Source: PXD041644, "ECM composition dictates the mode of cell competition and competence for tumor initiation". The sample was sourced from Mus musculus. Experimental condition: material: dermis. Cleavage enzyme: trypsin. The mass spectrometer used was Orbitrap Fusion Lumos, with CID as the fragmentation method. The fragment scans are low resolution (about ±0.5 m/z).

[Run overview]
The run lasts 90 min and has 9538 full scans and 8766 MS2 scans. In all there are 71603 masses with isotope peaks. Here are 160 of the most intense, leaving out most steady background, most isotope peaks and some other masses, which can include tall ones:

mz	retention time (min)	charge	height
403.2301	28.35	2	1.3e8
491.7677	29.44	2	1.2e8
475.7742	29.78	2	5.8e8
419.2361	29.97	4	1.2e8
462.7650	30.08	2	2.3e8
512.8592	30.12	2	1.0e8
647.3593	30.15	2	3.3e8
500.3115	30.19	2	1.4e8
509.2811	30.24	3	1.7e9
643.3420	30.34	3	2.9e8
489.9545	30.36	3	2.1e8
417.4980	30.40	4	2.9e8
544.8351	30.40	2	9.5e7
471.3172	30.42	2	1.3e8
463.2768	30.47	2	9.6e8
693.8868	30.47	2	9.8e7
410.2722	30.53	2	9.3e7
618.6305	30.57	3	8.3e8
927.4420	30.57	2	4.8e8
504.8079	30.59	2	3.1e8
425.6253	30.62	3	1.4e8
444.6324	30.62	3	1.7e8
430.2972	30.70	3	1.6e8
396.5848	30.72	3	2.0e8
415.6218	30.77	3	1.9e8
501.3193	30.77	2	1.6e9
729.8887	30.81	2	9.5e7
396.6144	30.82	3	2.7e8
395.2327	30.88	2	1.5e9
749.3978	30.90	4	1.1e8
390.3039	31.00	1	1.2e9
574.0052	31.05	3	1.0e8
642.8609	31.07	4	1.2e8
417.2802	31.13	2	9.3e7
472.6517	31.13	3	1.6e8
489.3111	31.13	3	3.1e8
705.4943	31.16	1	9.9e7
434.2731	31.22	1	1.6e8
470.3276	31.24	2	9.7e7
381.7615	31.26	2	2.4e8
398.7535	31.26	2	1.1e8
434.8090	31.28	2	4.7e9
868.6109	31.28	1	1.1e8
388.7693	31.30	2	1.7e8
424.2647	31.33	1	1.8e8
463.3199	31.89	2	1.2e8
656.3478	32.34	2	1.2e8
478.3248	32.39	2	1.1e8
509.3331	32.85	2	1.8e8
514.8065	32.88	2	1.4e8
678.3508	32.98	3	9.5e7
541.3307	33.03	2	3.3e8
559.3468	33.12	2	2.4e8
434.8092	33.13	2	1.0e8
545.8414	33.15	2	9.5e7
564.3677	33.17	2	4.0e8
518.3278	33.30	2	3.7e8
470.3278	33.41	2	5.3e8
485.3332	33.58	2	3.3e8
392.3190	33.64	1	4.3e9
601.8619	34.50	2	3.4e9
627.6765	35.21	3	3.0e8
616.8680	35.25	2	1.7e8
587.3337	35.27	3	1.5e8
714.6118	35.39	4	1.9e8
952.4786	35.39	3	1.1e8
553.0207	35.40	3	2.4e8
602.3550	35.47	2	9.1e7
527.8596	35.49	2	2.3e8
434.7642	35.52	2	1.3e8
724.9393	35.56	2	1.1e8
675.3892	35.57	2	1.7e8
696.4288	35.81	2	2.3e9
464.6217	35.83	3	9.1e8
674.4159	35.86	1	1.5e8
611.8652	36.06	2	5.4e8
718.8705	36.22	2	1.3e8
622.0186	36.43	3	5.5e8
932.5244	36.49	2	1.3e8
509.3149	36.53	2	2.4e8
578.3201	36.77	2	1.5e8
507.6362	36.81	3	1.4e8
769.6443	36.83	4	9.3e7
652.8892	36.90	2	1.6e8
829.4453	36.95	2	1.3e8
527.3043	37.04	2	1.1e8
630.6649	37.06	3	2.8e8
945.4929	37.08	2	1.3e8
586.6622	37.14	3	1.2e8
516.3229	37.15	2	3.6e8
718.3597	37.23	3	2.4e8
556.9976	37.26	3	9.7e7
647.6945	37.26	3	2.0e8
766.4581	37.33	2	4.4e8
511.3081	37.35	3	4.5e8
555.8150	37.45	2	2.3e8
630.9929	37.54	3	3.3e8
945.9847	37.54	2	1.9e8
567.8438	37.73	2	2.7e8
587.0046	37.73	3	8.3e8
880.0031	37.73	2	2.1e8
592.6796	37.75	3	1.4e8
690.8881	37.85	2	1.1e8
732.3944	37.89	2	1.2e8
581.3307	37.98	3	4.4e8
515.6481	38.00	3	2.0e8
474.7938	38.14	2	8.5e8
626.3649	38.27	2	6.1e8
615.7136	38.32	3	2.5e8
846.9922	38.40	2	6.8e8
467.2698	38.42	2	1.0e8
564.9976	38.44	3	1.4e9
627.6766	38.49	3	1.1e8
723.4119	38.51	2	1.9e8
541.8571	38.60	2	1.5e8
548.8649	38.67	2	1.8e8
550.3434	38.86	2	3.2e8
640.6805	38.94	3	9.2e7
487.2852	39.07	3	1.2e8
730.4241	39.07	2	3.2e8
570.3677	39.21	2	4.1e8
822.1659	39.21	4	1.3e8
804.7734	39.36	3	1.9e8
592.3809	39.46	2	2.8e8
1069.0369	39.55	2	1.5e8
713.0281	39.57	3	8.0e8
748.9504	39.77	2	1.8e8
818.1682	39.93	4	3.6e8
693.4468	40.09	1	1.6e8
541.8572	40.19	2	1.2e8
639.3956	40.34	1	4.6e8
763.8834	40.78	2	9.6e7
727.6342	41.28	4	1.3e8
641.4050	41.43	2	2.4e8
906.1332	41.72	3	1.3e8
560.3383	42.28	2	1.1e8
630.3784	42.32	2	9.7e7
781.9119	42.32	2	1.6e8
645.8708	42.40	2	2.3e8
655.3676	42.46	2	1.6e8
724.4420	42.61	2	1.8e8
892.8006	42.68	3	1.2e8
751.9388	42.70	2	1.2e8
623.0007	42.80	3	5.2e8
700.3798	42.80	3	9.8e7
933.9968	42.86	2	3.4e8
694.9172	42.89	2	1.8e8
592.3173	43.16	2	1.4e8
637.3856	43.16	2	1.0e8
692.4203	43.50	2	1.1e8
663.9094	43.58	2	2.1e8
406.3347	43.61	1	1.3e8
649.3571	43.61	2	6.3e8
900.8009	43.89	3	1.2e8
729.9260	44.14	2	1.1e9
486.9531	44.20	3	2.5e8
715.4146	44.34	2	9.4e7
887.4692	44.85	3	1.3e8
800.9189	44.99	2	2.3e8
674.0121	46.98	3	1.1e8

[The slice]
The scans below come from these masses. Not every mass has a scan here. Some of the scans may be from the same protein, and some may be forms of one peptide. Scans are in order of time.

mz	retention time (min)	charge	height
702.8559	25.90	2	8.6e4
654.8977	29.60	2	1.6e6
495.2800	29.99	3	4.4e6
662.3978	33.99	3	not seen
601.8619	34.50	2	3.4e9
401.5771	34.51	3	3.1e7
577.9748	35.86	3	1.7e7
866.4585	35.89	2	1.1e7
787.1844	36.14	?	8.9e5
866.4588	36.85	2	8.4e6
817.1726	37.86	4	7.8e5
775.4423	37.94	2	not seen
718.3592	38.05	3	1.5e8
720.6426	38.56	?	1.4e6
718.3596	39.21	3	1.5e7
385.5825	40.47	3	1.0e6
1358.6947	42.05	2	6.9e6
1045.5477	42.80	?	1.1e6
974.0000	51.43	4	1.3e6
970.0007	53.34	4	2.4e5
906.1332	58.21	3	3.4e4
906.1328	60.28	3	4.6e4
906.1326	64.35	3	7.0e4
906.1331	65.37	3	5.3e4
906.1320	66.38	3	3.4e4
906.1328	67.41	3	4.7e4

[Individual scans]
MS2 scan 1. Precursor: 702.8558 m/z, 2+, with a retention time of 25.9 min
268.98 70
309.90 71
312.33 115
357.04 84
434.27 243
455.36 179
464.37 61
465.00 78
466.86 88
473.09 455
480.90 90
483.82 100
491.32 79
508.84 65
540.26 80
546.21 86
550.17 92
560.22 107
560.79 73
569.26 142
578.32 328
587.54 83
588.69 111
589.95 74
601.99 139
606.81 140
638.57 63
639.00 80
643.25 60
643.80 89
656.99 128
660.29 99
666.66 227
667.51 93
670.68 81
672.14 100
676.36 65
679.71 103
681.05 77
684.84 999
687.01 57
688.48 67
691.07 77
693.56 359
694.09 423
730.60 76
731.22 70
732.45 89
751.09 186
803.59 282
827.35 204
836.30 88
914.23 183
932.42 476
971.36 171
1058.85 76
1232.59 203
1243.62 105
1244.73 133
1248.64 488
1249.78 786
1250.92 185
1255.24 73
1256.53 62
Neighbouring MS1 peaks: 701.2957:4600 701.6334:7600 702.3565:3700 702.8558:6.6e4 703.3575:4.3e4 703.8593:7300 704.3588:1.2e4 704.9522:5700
Matched peaks:
b1	434.27
y5	473.09
b2	491.32
a3	550.17
b3-H2O	560.22
b3	578.32
p-H2O(2+)	694.09
b5	732.45
y9	827.35
b7	932.42
y11	971.36
Best candidate: [TMTpro]-EGSPGAEGSPGR
Est. probability: 0.99
Source protein: Collagen alpha-1(I) chain (Col1a1, P11087)

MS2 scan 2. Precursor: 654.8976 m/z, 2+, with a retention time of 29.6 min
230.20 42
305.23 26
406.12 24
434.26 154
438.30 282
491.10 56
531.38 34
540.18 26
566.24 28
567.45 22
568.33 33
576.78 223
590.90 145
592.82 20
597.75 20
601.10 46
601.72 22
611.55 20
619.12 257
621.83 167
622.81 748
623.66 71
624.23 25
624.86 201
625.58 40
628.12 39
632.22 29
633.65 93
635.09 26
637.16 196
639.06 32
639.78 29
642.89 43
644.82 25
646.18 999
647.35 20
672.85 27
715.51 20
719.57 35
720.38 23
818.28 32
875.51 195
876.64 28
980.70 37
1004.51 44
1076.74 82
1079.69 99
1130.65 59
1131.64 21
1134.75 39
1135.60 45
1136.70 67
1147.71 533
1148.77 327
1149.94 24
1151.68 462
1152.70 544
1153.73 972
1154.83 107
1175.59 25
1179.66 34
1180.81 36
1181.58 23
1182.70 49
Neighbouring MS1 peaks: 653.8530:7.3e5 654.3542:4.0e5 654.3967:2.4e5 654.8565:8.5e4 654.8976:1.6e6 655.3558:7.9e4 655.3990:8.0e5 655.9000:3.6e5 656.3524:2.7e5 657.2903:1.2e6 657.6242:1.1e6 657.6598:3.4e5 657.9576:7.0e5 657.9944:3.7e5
Matched peaks:
a1	406.12
b1	434.26
y6(2+)	438.30
p-H2O(2+)	646.18
y6	875.51
y6 iso1	876.64
b4	980.70
b6	1134.75
Best candidate: [TMTpro]-EGGK[TMTpro]GPR
Est. probability: 0.80
Runners-up: something unlisted (confidence 0.20)
Source protein: Collagen alpha-1(I) chain (Col1a1, P11087), if the peptide is right

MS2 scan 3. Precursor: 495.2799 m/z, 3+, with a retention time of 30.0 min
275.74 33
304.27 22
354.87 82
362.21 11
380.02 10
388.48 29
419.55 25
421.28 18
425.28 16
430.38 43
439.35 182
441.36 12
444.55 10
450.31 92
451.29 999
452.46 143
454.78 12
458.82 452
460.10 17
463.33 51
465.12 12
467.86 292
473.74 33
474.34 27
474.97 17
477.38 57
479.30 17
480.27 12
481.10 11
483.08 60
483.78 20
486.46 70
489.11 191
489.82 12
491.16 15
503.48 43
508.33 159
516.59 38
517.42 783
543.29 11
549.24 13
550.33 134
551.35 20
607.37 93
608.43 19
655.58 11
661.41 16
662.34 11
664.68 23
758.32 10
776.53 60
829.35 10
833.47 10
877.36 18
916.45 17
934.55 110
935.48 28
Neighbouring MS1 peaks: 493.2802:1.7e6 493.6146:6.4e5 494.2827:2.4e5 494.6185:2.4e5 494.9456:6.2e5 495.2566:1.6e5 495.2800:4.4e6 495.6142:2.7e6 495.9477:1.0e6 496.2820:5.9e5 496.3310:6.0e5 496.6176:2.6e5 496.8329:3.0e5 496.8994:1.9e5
Matched peaks:
y2(2+)	275.74
y3(2+)	304.27
y4(2+)	354.87
b6-H2O(2+)	430.38
b6(2+)	439.35
y1	451.29
y1 iso1	452.46
b7-H2O(2+)	458.82
a2	463.33
b7(2+)	467.86
b8-H2O(2+)	508.33
b8(2+)	517.42
y2	550.33
y2 iso1	551.35
y3	607.37
y3 iso1	608.43
b7	934.55
b7 iso1	935.48
Best candidate: [TMTpro]-GEP[Oxidation]GDTGVK[TMTpro]
Est. probability: 0.70
Runners-up: something unlisted (confidence 0.30)
Source protein: Collagen alpha-1(I) chain (Col1a1, P11087), if the peptide is right

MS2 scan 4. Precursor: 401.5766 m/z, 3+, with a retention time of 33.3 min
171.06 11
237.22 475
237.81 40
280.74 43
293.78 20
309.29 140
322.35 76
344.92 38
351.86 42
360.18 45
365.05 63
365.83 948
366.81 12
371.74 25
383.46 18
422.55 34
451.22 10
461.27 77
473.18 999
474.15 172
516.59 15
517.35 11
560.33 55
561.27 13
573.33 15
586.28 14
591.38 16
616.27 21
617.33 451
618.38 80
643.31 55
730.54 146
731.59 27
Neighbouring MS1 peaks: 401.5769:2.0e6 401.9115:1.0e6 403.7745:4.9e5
Matched peaks:
y4(2+)	237.22
y5(2+)	293.78
b4(2+)	309.29
y6(2+)	322.35
y3	360.18
b5(2+)	365.83
y7(2+)	371.74
b2	461.27
y4	473.18
y4 iso1	474.15
b3	560.33
b3 iso1	561.27
y5	586.28
b4	617.33
b4 iso1	618.38
y6	643.31
b5	730.54
b5 iso1	731.59
Best candidate: [TMTpro]-GVVGLP[Oxidation]GQR
Est. probability: 0.90
Source protein: Collagen alpha-1(I) chain (Col1a1, P11087)

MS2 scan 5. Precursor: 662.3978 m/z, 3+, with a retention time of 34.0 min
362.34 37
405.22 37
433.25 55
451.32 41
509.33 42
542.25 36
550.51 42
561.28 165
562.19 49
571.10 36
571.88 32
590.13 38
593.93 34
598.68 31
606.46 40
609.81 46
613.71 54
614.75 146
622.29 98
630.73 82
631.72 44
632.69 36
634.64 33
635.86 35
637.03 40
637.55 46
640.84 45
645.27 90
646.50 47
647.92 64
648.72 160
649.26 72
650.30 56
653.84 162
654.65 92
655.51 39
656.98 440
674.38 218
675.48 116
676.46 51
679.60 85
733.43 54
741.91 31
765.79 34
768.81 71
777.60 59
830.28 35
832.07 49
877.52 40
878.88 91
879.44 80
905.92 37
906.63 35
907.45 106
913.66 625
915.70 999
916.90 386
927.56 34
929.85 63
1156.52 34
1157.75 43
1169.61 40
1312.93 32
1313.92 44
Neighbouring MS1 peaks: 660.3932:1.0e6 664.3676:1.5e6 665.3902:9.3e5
Matched peaks: -
Best candidate: no reliable match

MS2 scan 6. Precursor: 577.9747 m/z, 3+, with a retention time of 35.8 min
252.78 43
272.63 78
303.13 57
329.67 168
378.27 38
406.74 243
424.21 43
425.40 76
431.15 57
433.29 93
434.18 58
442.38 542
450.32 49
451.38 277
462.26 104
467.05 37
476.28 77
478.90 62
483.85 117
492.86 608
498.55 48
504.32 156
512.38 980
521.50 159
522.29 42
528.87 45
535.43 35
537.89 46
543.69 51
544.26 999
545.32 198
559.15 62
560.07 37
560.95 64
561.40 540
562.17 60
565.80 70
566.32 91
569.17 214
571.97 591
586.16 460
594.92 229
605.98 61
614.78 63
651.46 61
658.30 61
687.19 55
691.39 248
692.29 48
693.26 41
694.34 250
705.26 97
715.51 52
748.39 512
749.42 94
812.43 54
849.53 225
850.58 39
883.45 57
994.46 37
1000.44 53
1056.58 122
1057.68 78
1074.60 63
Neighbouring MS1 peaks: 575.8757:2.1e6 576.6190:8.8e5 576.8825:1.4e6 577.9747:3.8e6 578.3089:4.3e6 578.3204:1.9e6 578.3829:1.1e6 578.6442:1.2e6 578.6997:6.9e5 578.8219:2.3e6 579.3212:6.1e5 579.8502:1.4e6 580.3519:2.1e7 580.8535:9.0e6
Matched peaks:
y6(2+)	272.63
y3	303.13
b5(2+)	329.67
b7(2+)	406.74
y9(2+)	425.40
b2	433.29
b8(2+)	442.38
a3	476.28
b9-H2O(2+)	483.85
b9(2+)	492.86
b3	504.32
b10-H2O(2+)	512.38
b10(2+)	521.50
y12(2+)	537.89
y6	544.26
y6 iso1	545.32
b4	561.40
p-H2O(3+)	571.97
y13(2+) or b11-H2O(2+)	586.16
b11(2+)	594.92
y14(2+)	614.78
b12(2+)	651.46
y7	691.39
y7 iso1	692.29
b14(2+)	715.51
y8	748.39
y8 iso1	749.42
b7	812.43
y9	849.53
y9 iso1	850.58
b8	883.45
y12-H2O	1056.58
y12-H2O iso1	1057.68
y12	1074.60
Best candidate: [TMTpro]-GAAGPPGATGFP[Oxidation]GAAGR
Est. probability: 0.90
Source protein: Collagen alpha-1(I) chain (Col1a1, P11087)

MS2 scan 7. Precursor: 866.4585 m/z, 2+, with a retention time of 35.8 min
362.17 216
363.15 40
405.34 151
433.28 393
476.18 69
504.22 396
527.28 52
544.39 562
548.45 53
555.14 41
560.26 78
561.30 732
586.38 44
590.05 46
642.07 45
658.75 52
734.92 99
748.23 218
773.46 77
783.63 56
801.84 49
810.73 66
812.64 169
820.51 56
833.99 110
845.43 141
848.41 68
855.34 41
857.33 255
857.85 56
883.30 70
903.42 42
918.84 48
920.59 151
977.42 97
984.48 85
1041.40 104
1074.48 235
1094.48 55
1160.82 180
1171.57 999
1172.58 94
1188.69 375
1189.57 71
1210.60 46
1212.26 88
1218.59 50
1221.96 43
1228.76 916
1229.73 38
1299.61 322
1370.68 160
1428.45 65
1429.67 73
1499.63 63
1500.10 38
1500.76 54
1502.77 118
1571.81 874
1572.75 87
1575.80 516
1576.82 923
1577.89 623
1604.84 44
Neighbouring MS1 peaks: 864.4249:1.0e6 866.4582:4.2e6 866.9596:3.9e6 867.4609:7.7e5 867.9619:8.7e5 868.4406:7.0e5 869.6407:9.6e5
Same neutral mass as scan 6, at another charge and at about the same time. Recurring here: scan 6's b2, b3, b4, b7, b8, y6, y8 and y12.
Matched peaks:
b1	362.17
b1 iso1	363.15
a2	405.34
b2	433.28
a3	476.18
b3	504.22
y6-NH3	527.28
y6	544.39
b4	561.30
y13(2+)	586.38
y8	748.23
b7	812.64
p-H2O(2+)	857.33
b8	883.30
y10-NH3	903.42
y10	920.59
y11	977.42
b9	984.48
b10	1041.40
y12	1074.48
y13	1171.57
y13 iso1	1172.58
b11	1188.69
b11 iso1	1189.57
y14-H2O	1210.60
y14	1228.76
y14 iso1	1229.73
y15	1299.61
y16	1370.68
b14	1429.67
Best candidate: [TMTpro]-GAAGPPGATGFP[Oxidation]GAAGR
Est. probability: 0.70
Runners-up: something unlisted (confidence 0.30)
Source protein: Collagen alpha-1(I) chain (Col1a1, P11087), if the peptide is right

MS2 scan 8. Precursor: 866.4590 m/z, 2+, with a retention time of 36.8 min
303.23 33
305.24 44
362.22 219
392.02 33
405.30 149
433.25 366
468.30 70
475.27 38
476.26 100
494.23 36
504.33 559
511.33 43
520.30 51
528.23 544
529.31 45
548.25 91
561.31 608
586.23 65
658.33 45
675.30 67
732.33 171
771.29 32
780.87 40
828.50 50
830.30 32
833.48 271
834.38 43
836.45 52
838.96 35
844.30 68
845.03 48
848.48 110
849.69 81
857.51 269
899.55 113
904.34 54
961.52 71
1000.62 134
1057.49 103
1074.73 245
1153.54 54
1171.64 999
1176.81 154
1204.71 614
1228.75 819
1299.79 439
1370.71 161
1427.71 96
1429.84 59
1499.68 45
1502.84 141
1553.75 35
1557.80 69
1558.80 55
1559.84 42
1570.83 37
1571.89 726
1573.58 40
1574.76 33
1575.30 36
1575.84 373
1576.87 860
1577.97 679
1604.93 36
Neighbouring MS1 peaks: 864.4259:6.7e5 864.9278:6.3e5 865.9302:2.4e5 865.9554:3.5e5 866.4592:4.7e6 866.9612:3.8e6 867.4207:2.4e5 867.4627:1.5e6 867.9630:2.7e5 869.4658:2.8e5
The same neutral mass as scan 6, at another charge. A modification may sit on another residue here, which would move the fragments between the two sites. Recurring here: scan 6's b2, b3, b4, y3 and y12.
Matched peaks:
y3	303.23
b1	362.22
a2	405.30
b2	433.25
a3	476.26
b3	504.33
y6-NH3	511.33
y6	528.23
y6 iso1	529.31
b4	561.31
y7	675.30
y8	732.33
b6	771.29
b7	828.50
y9	833.48
y9 iso1	834.38
p-H2O(2+)	857.51
b8	899.55
y10	904.34
y11	961.52
b9	1000.62
b10 or y12-NH3	1057.49
y12	1074.73
y13-H2O	1153.54
y13	1171.64
a11	1176.81
b11	1204.71
y14	1228.75
y15	1299.79
y16	1370.71
b14	1429.84
b16	1557.80
b16 iso1	1558.80
Best candidate: [TMTpro]-GAAGPP[Oxidation]GATGFPGAAGR
Est. probability: 0.75
Runners-up: something unlisted (confidence 0.25)
Source protein: Collagen alpha-1(I) chain (Col1a1, P11087), if the peptide is right

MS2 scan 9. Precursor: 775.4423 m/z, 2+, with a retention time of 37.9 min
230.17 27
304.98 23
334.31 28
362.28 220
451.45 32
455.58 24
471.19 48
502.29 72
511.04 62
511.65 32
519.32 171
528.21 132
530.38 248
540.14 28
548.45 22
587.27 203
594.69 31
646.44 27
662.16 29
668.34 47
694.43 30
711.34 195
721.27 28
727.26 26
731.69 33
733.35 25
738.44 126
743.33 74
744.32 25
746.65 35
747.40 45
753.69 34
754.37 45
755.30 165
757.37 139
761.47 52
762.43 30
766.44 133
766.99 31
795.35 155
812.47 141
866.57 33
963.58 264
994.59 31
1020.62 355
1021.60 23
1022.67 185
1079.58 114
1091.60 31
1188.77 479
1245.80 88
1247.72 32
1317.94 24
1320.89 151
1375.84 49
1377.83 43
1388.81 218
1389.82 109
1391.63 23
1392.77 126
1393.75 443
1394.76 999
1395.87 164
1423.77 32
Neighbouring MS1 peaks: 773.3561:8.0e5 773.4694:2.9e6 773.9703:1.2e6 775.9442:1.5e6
Matched peaks:
a1	334.31
b1	362.28
y5	471.19
a3	502.29
y6	528.21
b3	530.38
b4	587.27
y8	738.44
b6	755.30
p-H2O(2+)	766.44
y9	795.35
b7	812.47
y10	866.57
y11	963.58
a9	994.59
y12	1020.62
y12 iso1	1021.60
b9	1022.67
b10	1079.58
y13	1091.60
y14	1188.77
b12	1247.72
b14	1375.84
Best candidate: [TMTpro]-GPAGPAGPIGPAGAR
Est. probability: 0.99
Source protein: Collagen alpha-1(I) chain (Col1a1, P11087)

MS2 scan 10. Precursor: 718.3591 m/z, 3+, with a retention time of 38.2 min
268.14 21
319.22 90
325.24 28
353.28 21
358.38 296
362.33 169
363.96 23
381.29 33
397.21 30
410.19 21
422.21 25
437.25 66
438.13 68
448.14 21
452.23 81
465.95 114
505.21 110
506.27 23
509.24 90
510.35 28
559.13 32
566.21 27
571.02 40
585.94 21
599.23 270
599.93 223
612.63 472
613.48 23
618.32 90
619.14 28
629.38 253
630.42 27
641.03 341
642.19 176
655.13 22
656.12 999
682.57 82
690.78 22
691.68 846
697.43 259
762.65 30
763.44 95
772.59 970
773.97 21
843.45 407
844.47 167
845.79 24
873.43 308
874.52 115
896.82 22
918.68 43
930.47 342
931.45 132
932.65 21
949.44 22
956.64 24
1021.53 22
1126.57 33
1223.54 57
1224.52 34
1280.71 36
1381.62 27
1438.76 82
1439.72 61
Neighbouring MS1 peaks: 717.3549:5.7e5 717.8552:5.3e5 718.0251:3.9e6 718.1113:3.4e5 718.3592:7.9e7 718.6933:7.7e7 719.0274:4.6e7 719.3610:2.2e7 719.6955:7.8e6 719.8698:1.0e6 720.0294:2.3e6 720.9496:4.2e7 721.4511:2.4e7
Matched peaks:
y3	319.22
y7(2+)	358.38
b1	362.33
y9(2+)	422.21
y4	448.14
b7(2+)	465.95
y5	505.21
y5 iso1	506.27
b10(2+)	599.23
y13(2+)	612.63
y6	618.32
y6 iso1	619.14
b4	629.38
b4 iso1	630.42
y14(2+)	641.03
b11(2+)	656.12
b12-H2O(2+)	682.57
b12(2+)	691.68
y7-H2O	697.43
y8	772.59
y9	843.45
y9 iso1	844.47
b6	873.43
b6 iso1	874.52
b7	930.47
b7 iso1	931.45
y10	956.64
y12	1126.57
y13	1223.54
y13 iso1	1224.52
y14	1280.71
b12	1381.62
b13	1438.76
b13 iso1	1439.72
Best candidate: [TMTpro]-GPP[Oxidation]GPM[Oxidation]GPP[Oxidation]GLAGPP[Oxidation]GESGR
Est. probability: 0.35
Runners-up: [TMTpro]-GPP[Oxidation]GP[Oxidation]MGPP[Oxidation]GLAGPP[Oxidation]GESGR (confidence 0.30); something unlisted (confidence 0.35)
Source protein: Collagen alpha-1(I) chain (Col1a1, P11087), if the peptide is right

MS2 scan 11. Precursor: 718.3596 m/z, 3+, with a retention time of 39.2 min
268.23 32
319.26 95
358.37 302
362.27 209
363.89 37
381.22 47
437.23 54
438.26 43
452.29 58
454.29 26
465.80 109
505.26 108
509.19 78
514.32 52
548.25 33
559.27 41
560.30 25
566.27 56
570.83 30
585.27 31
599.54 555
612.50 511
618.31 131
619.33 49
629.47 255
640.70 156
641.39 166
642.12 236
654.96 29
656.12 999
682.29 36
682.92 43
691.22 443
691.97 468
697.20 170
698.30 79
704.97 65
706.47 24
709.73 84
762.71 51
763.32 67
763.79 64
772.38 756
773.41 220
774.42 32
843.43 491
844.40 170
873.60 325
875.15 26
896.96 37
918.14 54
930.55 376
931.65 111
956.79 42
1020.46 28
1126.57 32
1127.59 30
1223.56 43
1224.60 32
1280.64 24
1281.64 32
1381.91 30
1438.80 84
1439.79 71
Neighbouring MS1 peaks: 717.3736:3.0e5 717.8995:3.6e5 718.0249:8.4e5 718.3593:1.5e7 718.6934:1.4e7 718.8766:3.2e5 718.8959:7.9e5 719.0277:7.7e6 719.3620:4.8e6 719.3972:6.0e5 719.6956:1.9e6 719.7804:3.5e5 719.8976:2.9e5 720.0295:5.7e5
Matched peaks:
y3	319.26
y7(2+)	358.37
b1	362.27
b7(2+)	465.80
y5	505.26
b10(2+)	599.54
y13(2+)	612.50
y6	618.31
y6 iso1	619.33
b4	629.47
y14(2+)	640.70
b11(2+)	656.12
b12(2+)	691.22
y15(2+)	706.47
y8	772.38
y8 iso1	773.41
y9	843.43
y9 iso1	844.40
b6	873.60
b17(2+)	918.14
b7	930.55
b7 iso1	931.65
y12	1126.57
y13	1223.56
y13 iso1	1224.60
y14	1280.64
b13	1438.80
b13 iso1	1439.79
Best candidate: [TMTpro]-GPP[Oxidation]GP[Oxidation]MGPP[Oxidation]GLAGPP[Oxidation]GESGR
Est. probability: 0.40
Runners-up: [TMTpro]-GPP[Oxidation]GPM[Oxidation]GPP[Oxidation]GLAGPP[Oxidation]GESGR (confidence 0.25); something unlisted (confidence 0.35)
Source protein: Collagen alpha-1(I) chain (Col1a1, P11087), if the peptide is right

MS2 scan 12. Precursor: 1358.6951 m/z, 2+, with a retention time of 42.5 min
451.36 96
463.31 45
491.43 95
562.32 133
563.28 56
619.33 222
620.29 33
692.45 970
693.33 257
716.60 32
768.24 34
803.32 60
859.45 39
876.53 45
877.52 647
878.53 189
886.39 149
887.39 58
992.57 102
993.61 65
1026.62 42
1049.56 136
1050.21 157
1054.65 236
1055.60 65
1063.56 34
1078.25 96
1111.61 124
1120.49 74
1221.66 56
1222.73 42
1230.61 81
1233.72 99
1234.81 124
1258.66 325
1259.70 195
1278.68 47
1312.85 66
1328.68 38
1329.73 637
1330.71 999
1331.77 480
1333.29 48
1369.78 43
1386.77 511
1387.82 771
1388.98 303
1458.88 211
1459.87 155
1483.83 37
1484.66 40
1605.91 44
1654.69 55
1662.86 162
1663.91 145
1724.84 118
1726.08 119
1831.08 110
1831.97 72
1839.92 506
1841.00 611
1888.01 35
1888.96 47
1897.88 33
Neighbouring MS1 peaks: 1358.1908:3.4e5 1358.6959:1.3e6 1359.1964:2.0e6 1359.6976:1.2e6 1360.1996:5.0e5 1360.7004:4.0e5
Matched peaks:
y1	451.36
a2	463.31
b2	491.43
b3	562.32
b3 iso1	563.28
b4	619.33
b4 iso1	620.29
y4	692.45
y4 iso1	693.33
b5	716.60
y6-H2O	859.45
y6	877.52
y6 iso1	878.53
b7	886.39
b7 iso1	887.39
y7	992.57
y7 iso1	993.61
a9	1026.62
y20(2+)	1049.56
b9	1054.65
b9 iso1	1055.60
y8	1063.56
y21(2+)	1078.25
b10	1111.61
y9	1120.49
a11	1230.61
y10	1233.72
b11	1258.66
b11 iso1	1259.70
y11-H2O	1312.85
b12	1329.73
y11	1330.71
y11 iso1	1331.77
b13	1386.77
y12	1387.82
y12 iso1	1388.98
y13	1458.88
y13 iso1	1459.87
b14	1483.83
b14 iso1	1484.66
y14	1605.91
y15	1662.86
y15 iso1	1663.91
b17	1724.84
y17	1831.08
y17 iso1	1831.97
b18	1839.92
b18 iso1	1841.00
y18	1888.01
y18 iso1	1888.96
Best candidate: [TMTpro]-GEAGPP[Oxidation]GPAGFAGPP[Oxidation]GADGQP[Oxidation]GAK[TMTpro]
Est. probability: 0.70
Runners-up: something unlisted (confidence 0.30)
Source protein: Collagen alpha-1(I) chain (Col1a1, P11087), if the peptide is right

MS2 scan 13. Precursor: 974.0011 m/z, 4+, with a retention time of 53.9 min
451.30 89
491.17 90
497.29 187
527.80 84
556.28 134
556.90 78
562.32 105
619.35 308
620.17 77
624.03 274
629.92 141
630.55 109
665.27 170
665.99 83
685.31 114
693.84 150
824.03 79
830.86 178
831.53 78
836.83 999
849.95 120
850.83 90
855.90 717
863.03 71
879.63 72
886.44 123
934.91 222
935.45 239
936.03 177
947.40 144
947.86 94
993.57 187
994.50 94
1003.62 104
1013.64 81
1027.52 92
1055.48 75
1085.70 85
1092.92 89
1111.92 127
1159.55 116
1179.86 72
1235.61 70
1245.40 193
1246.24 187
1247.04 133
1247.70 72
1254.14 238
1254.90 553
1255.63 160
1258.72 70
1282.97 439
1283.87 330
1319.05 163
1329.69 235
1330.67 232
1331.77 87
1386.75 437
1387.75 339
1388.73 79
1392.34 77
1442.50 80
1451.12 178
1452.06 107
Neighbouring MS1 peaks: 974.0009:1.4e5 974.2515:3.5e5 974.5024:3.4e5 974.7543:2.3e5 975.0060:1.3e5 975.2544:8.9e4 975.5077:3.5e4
Matched peaks:
y1	451.30
b2	491.17
y7(2+)	497.29
b3	562.32
b4	619.35
b4 iso1	620.17
y20(3+)	836.83
y21(3+)	855.90
b7	886.44
y24(3+)	947.40
y7	993.57
y7 iso1	994.50
y9	1179.86
y20(2+)	1254.14
b11	1258.72
y21(2+)	1282.97
b12	1329.69
b12 iso1	1330.67
b13	1386.75
b13 iso1	1387.75
b26(2+)	1451.12
Best candidate: [TMTpro]-GEAGPP[Oxidation]GPAGFAGP[Oxidation]P[Oxidation]GADGQP[Oxidation]GAK[TMTpro]GEP[Oxidation]GDTGVK[TMTpro]
Est. probability: 0.35
Runners-up: something unlisted (confidence 0.65)
Source protein: Collagen alpha-1(I) chain (Col1a1, P11087), if the peptide is right

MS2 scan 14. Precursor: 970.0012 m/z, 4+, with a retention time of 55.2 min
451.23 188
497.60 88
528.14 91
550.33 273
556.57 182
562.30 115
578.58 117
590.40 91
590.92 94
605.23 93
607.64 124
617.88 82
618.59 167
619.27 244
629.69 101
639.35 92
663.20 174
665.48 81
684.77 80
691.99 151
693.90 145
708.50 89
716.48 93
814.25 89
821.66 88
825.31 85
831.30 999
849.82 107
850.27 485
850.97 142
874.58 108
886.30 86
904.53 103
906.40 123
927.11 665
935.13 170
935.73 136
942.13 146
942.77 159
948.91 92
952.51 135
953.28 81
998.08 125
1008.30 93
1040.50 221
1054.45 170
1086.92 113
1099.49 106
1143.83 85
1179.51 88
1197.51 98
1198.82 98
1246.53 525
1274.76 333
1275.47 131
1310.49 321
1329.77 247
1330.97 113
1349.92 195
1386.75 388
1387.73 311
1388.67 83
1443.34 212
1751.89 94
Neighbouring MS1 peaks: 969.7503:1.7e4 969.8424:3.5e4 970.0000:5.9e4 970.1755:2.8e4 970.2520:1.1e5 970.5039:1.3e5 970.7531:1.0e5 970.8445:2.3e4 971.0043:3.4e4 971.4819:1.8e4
Matched peaks:
y1	451.23
y2	550.33
b3	562.30
y9(2+) or y3-NH3	590.40
b4	619.27
b12(2+)	665.48
y4	708.50
b5	716.48
y20(3+)	831.30
y21(3+)	850.27
b7	886.30
y13(2+)	927.11
b19(2+)	948.91
y26(3+)	998.08
b9	1054.45
y29(3+)	1086.92
y9	1179.51
y19(2+)	1197.51
y20(2+)	1246.53
y21(2+)	1274.76
y22(2+)	1310.49
b24(2+)	1349.92
b13	1386.75
b13 iso1	1387.73
Best candidate: [TMTpro]-GEAGPP[Oxidation]GPAGFAGPP[Oxidation]GADGQP[Oxidation]GAK[TMTpro]GEP[Oxidation]GDTGVK[TMTpro]
Est. probability: 0.70
Runners-up: something unlisted (confidence 0.30)
Source protein: Collagen alpha-1(I) chain (Col1a1, P11087), if the peptide is right

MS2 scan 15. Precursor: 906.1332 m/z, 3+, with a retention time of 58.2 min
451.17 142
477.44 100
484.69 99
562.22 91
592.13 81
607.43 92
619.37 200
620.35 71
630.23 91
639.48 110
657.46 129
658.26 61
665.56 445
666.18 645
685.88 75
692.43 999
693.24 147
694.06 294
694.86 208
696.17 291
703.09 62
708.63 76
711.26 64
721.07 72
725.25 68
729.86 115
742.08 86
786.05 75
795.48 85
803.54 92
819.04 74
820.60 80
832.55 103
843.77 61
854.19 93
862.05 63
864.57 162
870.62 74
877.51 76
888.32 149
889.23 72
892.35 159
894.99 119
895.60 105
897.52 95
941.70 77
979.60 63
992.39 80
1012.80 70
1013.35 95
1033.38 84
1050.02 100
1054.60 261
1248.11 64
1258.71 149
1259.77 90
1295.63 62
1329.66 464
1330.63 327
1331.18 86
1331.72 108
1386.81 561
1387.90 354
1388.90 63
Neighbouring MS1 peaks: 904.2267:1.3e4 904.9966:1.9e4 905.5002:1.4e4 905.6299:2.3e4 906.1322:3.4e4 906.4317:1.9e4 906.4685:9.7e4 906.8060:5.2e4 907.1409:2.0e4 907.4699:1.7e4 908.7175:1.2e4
Matched peaks:
b3	562.22
b4	619.37
b4 iso1	620.35
b12(2+)	665.56
y11(2+)	666.18
y4	692.43
y4 iso1	693.24
b13(2+)	694.06
y13-H2O(2+)	721.07
y13(2+)	729.86
y14(2+) or y5-NH3	803.54
y5	820.60
b17-H2O(2+)	854.19
y6	877.51
b20(2+)	1013.35
y20(2+)	1050.02
b9	1054.60
b11	1258.71
b11 iso1	1259.77
b12	1329.66
b13	1386.81
b13 iso1	1387.90
Best candidate: [TMTpro]-GEAGPP[Oxidation]GPAGFAGPP[Oxidation]GADGQP[Oxidation]GAK[TMTpro]
Est. probability: 0.55
Runners-up: [TMTpro]-GEAGPPGP[Oxidation]AGFAGPP[Oxidation]GADGQP[Oxidation]GAK[TMTpro] (confidence 0.15); something unlisted (confidence 0.30)
Source protein: Collagen alpha-1(I) chain (Col1a1, P11087), if the peptide is right

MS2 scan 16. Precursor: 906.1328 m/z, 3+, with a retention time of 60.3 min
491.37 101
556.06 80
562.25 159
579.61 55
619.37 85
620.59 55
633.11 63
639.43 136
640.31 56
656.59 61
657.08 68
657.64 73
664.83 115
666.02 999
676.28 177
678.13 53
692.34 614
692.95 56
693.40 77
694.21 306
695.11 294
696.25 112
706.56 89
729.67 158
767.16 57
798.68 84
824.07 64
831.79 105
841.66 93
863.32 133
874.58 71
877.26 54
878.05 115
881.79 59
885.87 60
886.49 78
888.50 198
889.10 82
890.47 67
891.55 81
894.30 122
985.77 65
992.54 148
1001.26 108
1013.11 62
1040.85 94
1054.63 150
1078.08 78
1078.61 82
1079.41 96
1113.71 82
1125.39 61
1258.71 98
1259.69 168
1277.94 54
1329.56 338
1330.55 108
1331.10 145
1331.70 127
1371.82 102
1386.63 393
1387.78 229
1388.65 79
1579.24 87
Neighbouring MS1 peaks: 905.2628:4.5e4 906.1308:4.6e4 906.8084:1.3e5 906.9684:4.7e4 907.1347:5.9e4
Matched peaks:
b2	491.37
b3	562.25
b4	619.37
y4	692.34
y12(2+) or b13(2+)	694.21
y13(2+)	729.67
b15(2+)	798.68
y15(2+)	831.79
b17(2+)	863.32
y6	877.26
b7	886.49
y7	992.54
y19(2+)	1001.26
b20(2+)	1013.11
b9	1054.63
y21(2+)	1078.08
y22(2+)	1113.71
b11	1258.71
b12	1329.56
b13	1386.63
Best candidate: [TMTpro]-GEAGPP[Oxidation]GPAGFAGPP[Oxidation]GADGQP[Oxidation]GAK[TMTpro]
Est. probability: 0.65
Runners-up: something unlisted (confidence 0.35)
Source protein: Collagen alpha-1(I) chain (Col1a1, P11087), if the peptide is right

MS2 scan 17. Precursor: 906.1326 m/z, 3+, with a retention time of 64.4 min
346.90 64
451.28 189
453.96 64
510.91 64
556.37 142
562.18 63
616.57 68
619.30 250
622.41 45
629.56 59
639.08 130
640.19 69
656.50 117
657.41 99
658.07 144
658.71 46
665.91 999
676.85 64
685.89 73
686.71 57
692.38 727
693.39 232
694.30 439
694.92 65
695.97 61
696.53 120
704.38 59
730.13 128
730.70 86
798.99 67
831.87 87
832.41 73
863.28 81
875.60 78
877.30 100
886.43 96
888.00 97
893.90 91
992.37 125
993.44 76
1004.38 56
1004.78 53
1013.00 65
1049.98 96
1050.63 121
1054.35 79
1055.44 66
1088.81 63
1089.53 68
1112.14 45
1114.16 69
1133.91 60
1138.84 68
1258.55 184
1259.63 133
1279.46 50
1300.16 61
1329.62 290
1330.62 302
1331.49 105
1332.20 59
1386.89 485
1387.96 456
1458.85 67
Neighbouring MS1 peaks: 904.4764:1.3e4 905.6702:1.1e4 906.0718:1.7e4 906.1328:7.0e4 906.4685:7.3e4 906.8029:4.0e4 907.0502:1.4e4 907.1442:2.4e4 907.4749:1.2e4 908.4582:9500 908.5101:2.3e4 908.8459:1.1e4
Matched peaks:
y4(2+)	346.90
y1	451.28
b10(2+)	556.37
b3	562.18
b4	619.30
b12-H2O(2+)	656.50
y4	692.38
y4 iso1	693.39
y12(2+) or b13(2+)	694.30
y13(2+)	730.13
b15(2+)	798.99
y15(2+)	831.87
b17(2+)	863.28
b7	886.43
b20(2+)	1013.00
y20(2+)	1049.98
b11	1258.55
b11 iso1	1259.63
b12	1329.62
y11	1330.62
y11 iso1	1331.49
y13	1458.85
Best candidate: [TMTpro]-GEAGPP[Oxidation]GPAGFAGPP[Oxidation]GADGQP[Oxidation]GAK[TMTpro]
Est. probability: 0.65
Runners-up: [TMTpro]-GEAGP[Oxidation]PGPAGFAGPP[Oxidation]GADGQP[Oxidation]GAK[TMTpro] (confidence 0.05); something unlisted (confidence 0.30)
Source protein: Collagen alpha-1(I) chain (Col1a1, P11087), if the peptide is right

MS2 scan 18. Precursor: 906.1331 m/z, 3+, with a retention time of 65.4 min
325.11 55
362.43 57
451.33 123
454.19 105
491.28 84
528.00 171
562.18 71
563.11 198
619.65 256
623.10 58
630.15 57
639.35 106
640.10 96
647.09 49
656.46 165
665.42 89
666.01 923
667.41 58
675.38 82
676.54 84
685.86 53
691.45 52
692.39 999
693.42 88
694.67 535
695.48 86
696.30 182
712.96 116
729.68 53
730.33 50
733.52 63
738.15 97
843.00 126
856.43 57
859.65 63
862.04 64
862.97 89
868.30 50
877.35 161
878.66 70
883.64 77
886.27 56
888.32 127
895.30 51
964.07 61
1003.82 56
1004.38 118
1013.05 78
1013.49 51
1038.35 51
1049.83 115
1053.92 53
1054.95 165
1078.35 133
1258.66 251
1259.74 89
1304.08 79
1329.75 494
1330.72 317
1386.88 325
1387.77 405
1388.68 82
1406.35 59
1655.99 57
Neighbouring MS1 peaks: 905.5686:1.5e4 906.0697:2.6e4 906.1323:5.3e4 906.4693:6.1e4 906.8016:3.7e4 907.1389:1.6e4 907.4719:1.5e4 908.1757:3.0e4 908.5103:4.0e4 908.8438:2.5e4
Matched peaks:
b1	362.43
y1	451.33
b2	491.28
b9(2+)	528.00
b12-H2O(2+)	656.46
b12(2+)	665.42
y4-NH3	675.38
y4	692.39
y4 iso1	693.42
y12(2+)	694.67
b14-H2O(2+)	733.52
b17(2+)	862.97
y6	877.35
b20(2+)	1013.05
y20(2+)	1049.83
y21(2+)	1078.35
b11	1258.66
b11 iso1	1259.74
b12	1329.75
b13	1386.88
y12	1387.77
y12 iso1	1388.68
Best candidate: [TMTpro]-GEAGPP[Oxidation]GPAGFAGPP[Oxidation]GADGQP[Oxidation]GAK[TMTpro]
Est. probability: 0.65
Runners-up: something unlisted (confidence 0.35)
Source protein: Collagen alpha-1(I) chain (Col1a1, P11087), if the peptide is right

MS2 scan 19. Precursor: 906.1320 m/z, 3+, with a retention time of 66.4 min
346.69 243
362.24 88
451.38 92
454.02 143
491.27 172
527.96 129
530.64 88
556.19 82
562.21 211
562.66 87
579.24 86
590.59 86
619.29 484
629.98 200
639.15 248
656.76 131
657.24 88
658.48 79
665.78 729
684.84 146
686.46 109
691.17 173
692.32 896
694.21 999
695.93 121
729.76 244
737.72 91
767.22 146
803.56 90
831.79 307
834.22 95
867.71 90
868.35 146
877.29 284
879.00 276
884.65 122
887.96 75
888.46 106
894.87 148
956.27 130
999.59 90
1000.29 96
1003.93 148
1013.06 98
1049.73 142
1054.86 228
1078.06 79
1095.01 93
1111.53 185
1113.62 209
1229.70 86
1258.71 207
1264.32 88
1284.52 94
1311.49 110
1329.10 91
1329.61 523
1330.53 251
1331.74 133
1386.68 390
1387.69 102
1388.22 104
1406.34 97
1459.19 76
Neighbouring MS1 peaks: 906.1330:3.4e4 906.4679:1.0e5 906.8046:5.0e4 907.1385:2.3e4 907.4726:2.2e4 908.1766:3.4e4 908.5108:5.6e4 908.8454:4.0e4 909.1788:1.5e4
Matched peaks:
y4(2+)	346.69
b1	362.24
y1	451.38
b2	491.27
b3	562.21
y3	579.24
b4	619.29
b12(2+) or y11(2+)	665.78
b13-H2O(2+)	684.84
y4	692.32
y12(2+) or b13(2+)	694.21
y13(2+)	729.76
y14(2+)	803.56
y15(2+)	831.79
y16(2+)	867.71
b7-H2O	868.35
y6	877.29
b20-H2O(2+)	1003.93
b20(2+)	1013.06
y20(2+)	1049.73
y21(2+)	1078.06
b10	1111.53
y22(2+)	1113.62
b11	1258.71
b12	1329.61
b13	1386.68
Best candidate: [TMTpro]-GEAGPP[Oxidation]GPAGFAGPP[Oxidation]GADGQP[Oxidation]GAK[TMTpro]
Est. probability: 0.60
Runners-up: something unlisted (confidence 0.40)
Source protein: Collagen alpha-1(I) chain (Col1a1, P11087), if the peptide is right

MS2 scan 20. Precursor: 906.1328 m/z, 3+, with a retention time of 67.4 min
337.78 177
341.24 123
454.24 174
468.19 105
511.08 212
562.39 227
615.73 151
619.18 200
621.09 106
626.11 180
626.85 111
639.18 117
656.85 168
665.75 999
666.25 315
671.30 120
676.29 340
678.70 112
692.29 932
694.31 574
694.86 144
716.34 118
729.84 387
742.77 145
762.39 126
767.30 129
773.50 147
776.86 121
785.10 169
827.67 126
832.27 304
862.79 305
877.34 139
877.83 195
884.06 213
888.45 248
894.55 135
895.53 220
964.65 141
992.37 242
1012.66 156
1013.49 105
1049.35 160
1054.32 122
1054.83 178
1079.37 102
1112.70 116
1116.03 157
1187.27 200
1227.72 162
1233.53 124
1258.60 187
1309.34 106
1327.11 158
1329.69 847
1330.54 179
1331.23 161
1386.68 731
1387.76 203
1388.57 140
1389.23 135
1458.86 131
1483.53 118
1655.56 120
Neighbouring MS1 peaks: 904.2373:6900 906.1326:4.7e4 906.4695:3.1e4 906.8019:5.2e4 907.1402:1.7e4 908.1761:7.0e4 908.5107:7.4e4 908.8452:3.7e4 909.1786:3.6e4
Matched peaks:
b3 or y3-NH3	562.39
b4	619.18
y11(2+)	666.25
y4	692.29
y12(2+)	694.86
b5	716.34
y13(2+)	729.84
b14(2+)	742.77
b16(2+)	827.67
y15(2+)	832.27
b17(2+)	862.79
y6	877.34
y20(2+)	1049.35
y10	1233.53
b11	1258.60
b12	1329.69
b13	1386.68
y13	1458.86
Best candidate: [TMTpro]-GEAGPP[Oxidation]GPAGFAGPP[Oxidation]GADGQP[Oxidation]GAK[TMTpro]
Est. probability: 0.35
Runners-up: something unlisted (confidence 0.65)
Source protein: Collagen alpha-1(I) chain (Col1a1, P11087), if the peptide is right

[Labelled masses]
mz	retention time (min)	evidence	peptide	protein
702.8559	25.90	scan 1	[TMTpro]-EGSPGAEGSPGR	Col1a1
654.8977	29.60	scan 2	[TMTpro]-EGGK[TMTpro]GPR (uncertain)	Col1a1, if the peptide is right
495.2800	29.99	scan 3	[TMTpro]-GEP[Oxidation]GDTGVK[TMTpro] (uncertain)	Col1a1, if the peptide is right
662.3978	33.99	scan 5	unknown	-
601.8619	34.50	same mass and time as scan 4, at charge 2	[TMTpro]-GVVGLP[Oxidation]GQR	Col1a1
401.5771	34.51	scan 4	[TMTpro]-GVVGLP[Oxidation]GQR	Col1a1
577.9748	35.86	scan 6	[TMTpro]-GAAGPPGATGFP[Oxidation]GAAGR	Col1a1
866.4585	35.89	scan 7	[TMTpro]-GAAGPPGATGFP[Oxidation]GAAGR (uncertain)	Col1a1, if the peptide is right
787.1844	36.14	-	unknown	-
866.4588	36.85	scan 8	[TMTpro]-GAAGPP[Oxidation]GATGFPGAAGR (uncertain)	Col1a1, if the peptide is right
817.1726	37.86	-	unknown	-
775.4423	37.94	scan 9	[TMTpro]-GPAGPAGPIGPAGAR	Col1a1
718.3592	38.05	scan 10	[TMTpro]-GPP[Oxidation]GPM[Oxidation]GPP[Oxidation]GLAGPP[Oxidation]GESGR (only a guess)	Col1a1, if the peptide is right
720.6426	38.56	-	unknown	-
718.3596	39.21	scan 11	[TMTpro]-GPP[Oxidation]GP[Oxidation]MGPP[Oxidation]GLAGPP[Oxidation]GESGR (only a guess)	Col1a1, if the peptide is right
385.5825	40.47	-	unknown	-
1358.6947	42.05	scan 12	[TMTpro]-GEAGPP[Oxidation]GPAGFAGPP[Oxidation]GADGQP[Oxidation]GAK[TMTpro] (uncertain)	Col1a1, if the peptide is right
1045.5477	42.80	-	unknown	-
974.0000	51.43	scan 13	[TMTpro]-GEAGPP[Oxidation]GPAGFAGP[Oxidation]P[Oxidation]GADGQP[Oxidation]GAK[TMTpro]GEP[Oxidation]GDTGVK[TMTpro] (only a guess)	Col1a1, if the peptide is right
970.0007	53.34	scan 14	[TMTpro]-GEAGPP[Oxidation]GPAGFAGPP[Oxidation]GADGQP[Oxidation]GAK[TMTpro]GEP[Oxidation]GDTGVK[TMTpro] (uncertain)	Col1a1, if the peptide is right
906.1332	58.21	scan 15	[TMTpro]-GEAGPP[Oxidation]GPAGFAGPP[Oxidation]GADGQP[Oxidation]GAK[TMTpro] (uncertain)	Col1a1, if the peptide is right
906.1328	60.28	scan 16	[TMTpro]-GEAGPP[Oxidation]GPAGFAGPP[Oxidation]GADGQP[Oxidation]GAK[TMTpro] (uncertain)	Col1a1, if the peptide is right
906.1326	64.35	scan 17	[TMTpro]-GEAGPP[Oxidation]GPAGFAGPP[Oxidation]GADGQP[Oxidation]GAK[TMTpro] (uncertain)	Col1a1, if the peptide is right
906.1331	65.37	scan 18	[TMTpro]-GEAGPP[Oxidation]GPAGFAGPP[Oxidation]GADGQP[Oxidation]GAK[TMTpro] (uncertain)	Col1a1, if the peptide is right
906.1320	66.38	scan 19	[TMTpro]-GEAGPP[Oxidation]GPAGFAGPP[Oxidation]GADGQP[Oxidation]GAK[TMTpro] (uncertain)	Col1a1, if the peptide is right
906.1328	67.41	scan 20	[TMTpro]-GEAGPP[Oxidation]GPAGFAGPP[Oxidation]GADGQP[Oxidation]GAK[TMTpro] (only a guess)	Col1a1, if the peptide is right

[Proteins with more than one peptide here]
- Scans 1, 4, 6 and 9: 4 peptides of Collagen alpha-1(I) chain (Col1a1, P11087). These scans cover residues 855-871, 948-956, 1004-1015 and 1059-1073 of its 1453 residues. Scans 2, 3, 7, 8, 10, 11, 12, 13, 14, 15, 16, 17, 18, 19 and 20 may belong here too.